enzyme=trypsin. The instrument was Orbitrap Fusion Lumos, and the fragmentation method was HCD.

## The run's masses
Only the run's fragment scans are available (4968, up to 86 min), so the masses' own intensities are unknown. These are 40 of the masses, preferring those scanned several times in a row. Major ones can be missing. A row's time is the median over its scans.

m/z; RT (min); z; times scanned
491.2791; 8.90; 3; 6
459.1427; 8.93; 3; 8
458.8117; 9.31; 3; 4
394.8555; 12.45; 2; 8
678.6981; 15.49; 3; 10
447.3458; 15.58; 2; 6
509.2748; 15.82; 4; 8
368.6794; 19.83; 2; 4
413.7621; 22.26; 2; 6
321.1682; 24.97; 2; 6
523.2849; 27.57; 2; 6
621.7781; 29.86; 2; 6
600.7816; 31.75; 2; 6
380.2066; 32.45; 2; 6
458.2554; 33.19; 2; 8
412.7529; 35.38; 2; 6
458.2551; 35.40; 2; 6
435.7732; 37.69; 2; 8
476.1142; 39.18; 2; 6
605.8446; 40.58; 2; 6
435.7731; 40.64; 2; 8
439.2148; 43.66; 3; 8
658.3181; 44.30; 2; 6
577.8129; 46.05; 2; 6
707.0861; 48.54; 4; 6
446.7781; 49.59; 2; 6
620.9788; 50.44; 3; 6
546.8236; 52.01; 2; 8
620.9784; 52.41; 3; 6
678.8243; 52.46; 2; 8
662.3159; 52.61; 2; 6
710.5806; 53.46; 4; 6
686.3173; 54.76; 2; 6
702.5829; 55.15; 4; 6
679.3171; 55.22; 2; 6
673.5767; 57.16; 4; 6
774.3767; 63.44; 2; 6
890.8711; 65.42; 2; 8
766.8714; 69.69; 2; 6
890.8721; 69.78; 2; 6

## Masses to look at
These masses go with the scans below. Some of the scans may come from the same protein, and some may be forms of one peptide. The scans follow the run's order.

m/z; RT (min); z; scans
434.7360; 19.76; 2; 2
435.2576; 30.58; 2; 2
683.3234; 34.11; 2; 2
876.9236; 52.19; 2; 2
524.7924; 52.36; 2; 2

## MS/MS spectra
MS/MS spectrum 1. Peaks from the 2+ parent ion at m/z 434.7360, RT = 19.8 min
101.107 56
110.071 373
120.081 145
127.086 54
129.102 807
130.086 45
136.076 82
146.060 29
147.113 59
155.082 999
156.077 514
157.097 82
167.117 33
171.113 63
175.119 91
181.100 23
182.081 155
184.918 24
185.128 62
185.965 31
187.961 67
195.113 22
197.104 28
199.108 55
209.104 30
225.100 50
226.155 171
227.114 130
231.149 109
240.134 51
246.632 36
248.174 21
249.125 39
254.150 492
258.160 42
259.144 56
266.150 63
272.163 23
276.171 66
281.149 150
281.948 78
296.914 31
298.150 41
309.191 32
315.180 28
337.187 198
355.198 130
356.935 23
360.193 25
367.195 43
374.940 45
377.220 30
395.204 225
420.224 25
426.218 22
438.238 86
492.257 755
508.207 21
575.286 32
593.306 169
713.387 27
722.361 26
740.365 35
Candidate: KFTPPAAH
Probability: 0.99
Runners-up: none
Assigned peaks: y1 (156.077), y2 (227.114), y3 (298.150), y4 (395.204), y5 (492.257), y5 2+ (246.632), y6 (593.306), y7 (740.365), b2 (276.171), b3 (377.220), y2-H2O (209.104), y7-H2O (722.361), b2-H2O (258.160), b2-NH3 (259.144), b3-NH3 (360.193), a1 (101.107), a2 (248.174), int PAA (240.134), int PPA (266.150), int PPAA (337.187), int TPPA (367.195), imm H (110.071), imm F (120.081)

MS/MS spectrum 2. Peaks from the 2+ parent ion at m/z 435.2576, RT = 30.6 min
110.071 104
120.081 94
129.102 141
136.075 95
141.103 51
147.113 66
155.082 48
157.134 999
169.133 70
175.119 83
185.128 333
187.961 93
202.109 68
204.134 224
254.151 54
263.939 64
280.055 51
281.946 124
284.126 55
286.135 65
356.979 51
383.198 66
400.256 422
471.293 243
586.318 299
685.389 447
Candidate: AIVDAPVGK
Probability: 0.99
Runners-up: none
Assigned peaks: y1 (147.113), y2 (204.134), y4 (400.256), y5 (471.293), y6 (586.318), y7 (685.389), b2 (185.128), y1-H2O (129.102), a2 (157.134), int PVG (254.151), int DAP (284.126)

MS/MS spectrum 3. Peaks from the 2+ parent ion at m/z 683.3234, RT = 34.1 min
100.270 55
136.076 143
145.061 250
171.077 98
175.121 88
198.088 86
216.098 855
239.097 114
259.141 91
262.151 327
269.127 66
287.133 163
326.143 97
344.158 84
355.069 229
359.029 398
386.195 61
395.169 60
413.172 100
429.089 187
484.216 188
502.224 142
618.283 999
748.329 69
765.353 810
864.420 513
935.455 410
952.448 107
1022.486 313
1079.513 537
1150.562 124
Candidate: SGAAGSAVFPGSDSR
Probability: 0.99
Runners-up: none
Assigned peaks: y1 (175.121), y2 (262.151), y6 (618.283), y7 (765.353), y8 (864.420), y9 (935.455), y10 (1022.486), y11 (1079.513), y12 (1150.562), b2 (145.061), b3 (216.098), b4 (287.133), b5 (344.158), b7 (502.224), y7-NH3 (748.329), b3-H2O (198.088), b4-H2O (269.127), b5-H2O (326.143), b6-H2O (413.172), b7-H2O (484.216), a4 (259.141)

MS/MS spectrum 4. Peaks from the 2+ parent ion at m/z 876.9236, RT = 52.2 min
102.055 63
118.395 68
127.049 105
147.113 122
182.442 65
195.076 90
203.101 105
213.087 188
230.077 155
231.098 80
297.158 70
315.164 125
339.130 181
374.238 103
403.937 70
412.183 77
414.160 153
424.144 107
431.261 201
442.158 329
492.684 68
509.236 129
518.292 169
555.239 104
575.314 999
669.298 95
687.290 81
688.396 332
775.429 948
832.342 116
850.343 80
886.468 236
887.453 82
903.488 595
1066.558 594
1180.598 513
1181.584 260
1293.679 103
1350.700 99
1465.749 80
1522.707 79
Candidate: ETGN[Deamidated]GLNYQSIGSGGGIK
Probability: 0.98
Runners-up: none
Assigned peaks: y1 (147.113), y4 (374.238), y5 (431.261), y6 (518.292), y7 (575.314), y8 (688.396), y9 (775.429), y10 (903.488), y11 (1066.558), y12 (1180.598), y13 (1293.679), y14 (1350.700), y15 (1465.749), b2 (231.098), b7 (687.290), b8 (850.343), y10-NH3 (886.468), b2-H2O (213.087), b5-H2O (442.158), b6-H2O (555.239), b8-H2O (832.342), a1 (102.055), a2 (203.101), int GN[Deamidated]G (230.077), int IGSG (315.164)

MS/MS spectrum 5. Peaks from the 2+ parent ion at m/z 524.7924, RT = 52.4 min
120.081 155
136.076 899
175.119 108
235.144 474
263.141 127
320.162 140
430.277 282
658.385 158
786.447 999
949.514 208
Candidate: VYGALDAALR
Probability: 0.99
Runners-up: none
Assigned peaks: y1 (175.119), y4 (430.277), y6 (658.385), y8 (786.447), y9 (949.514), b2 (263.141), b3 (320.162), a2 (235.144), imm Y (136.076)

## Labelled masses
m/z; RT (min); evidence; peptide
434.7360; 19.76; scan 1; KFTPPAAH
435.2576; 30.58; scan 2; AIVDAPVGK
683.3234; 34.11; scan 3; SGAAGSAVFPGSDSR
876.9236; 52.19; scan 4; ETGN[Deamidated]GLNYQSIGSGGGIK
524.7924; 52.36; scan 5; VYGALDAALR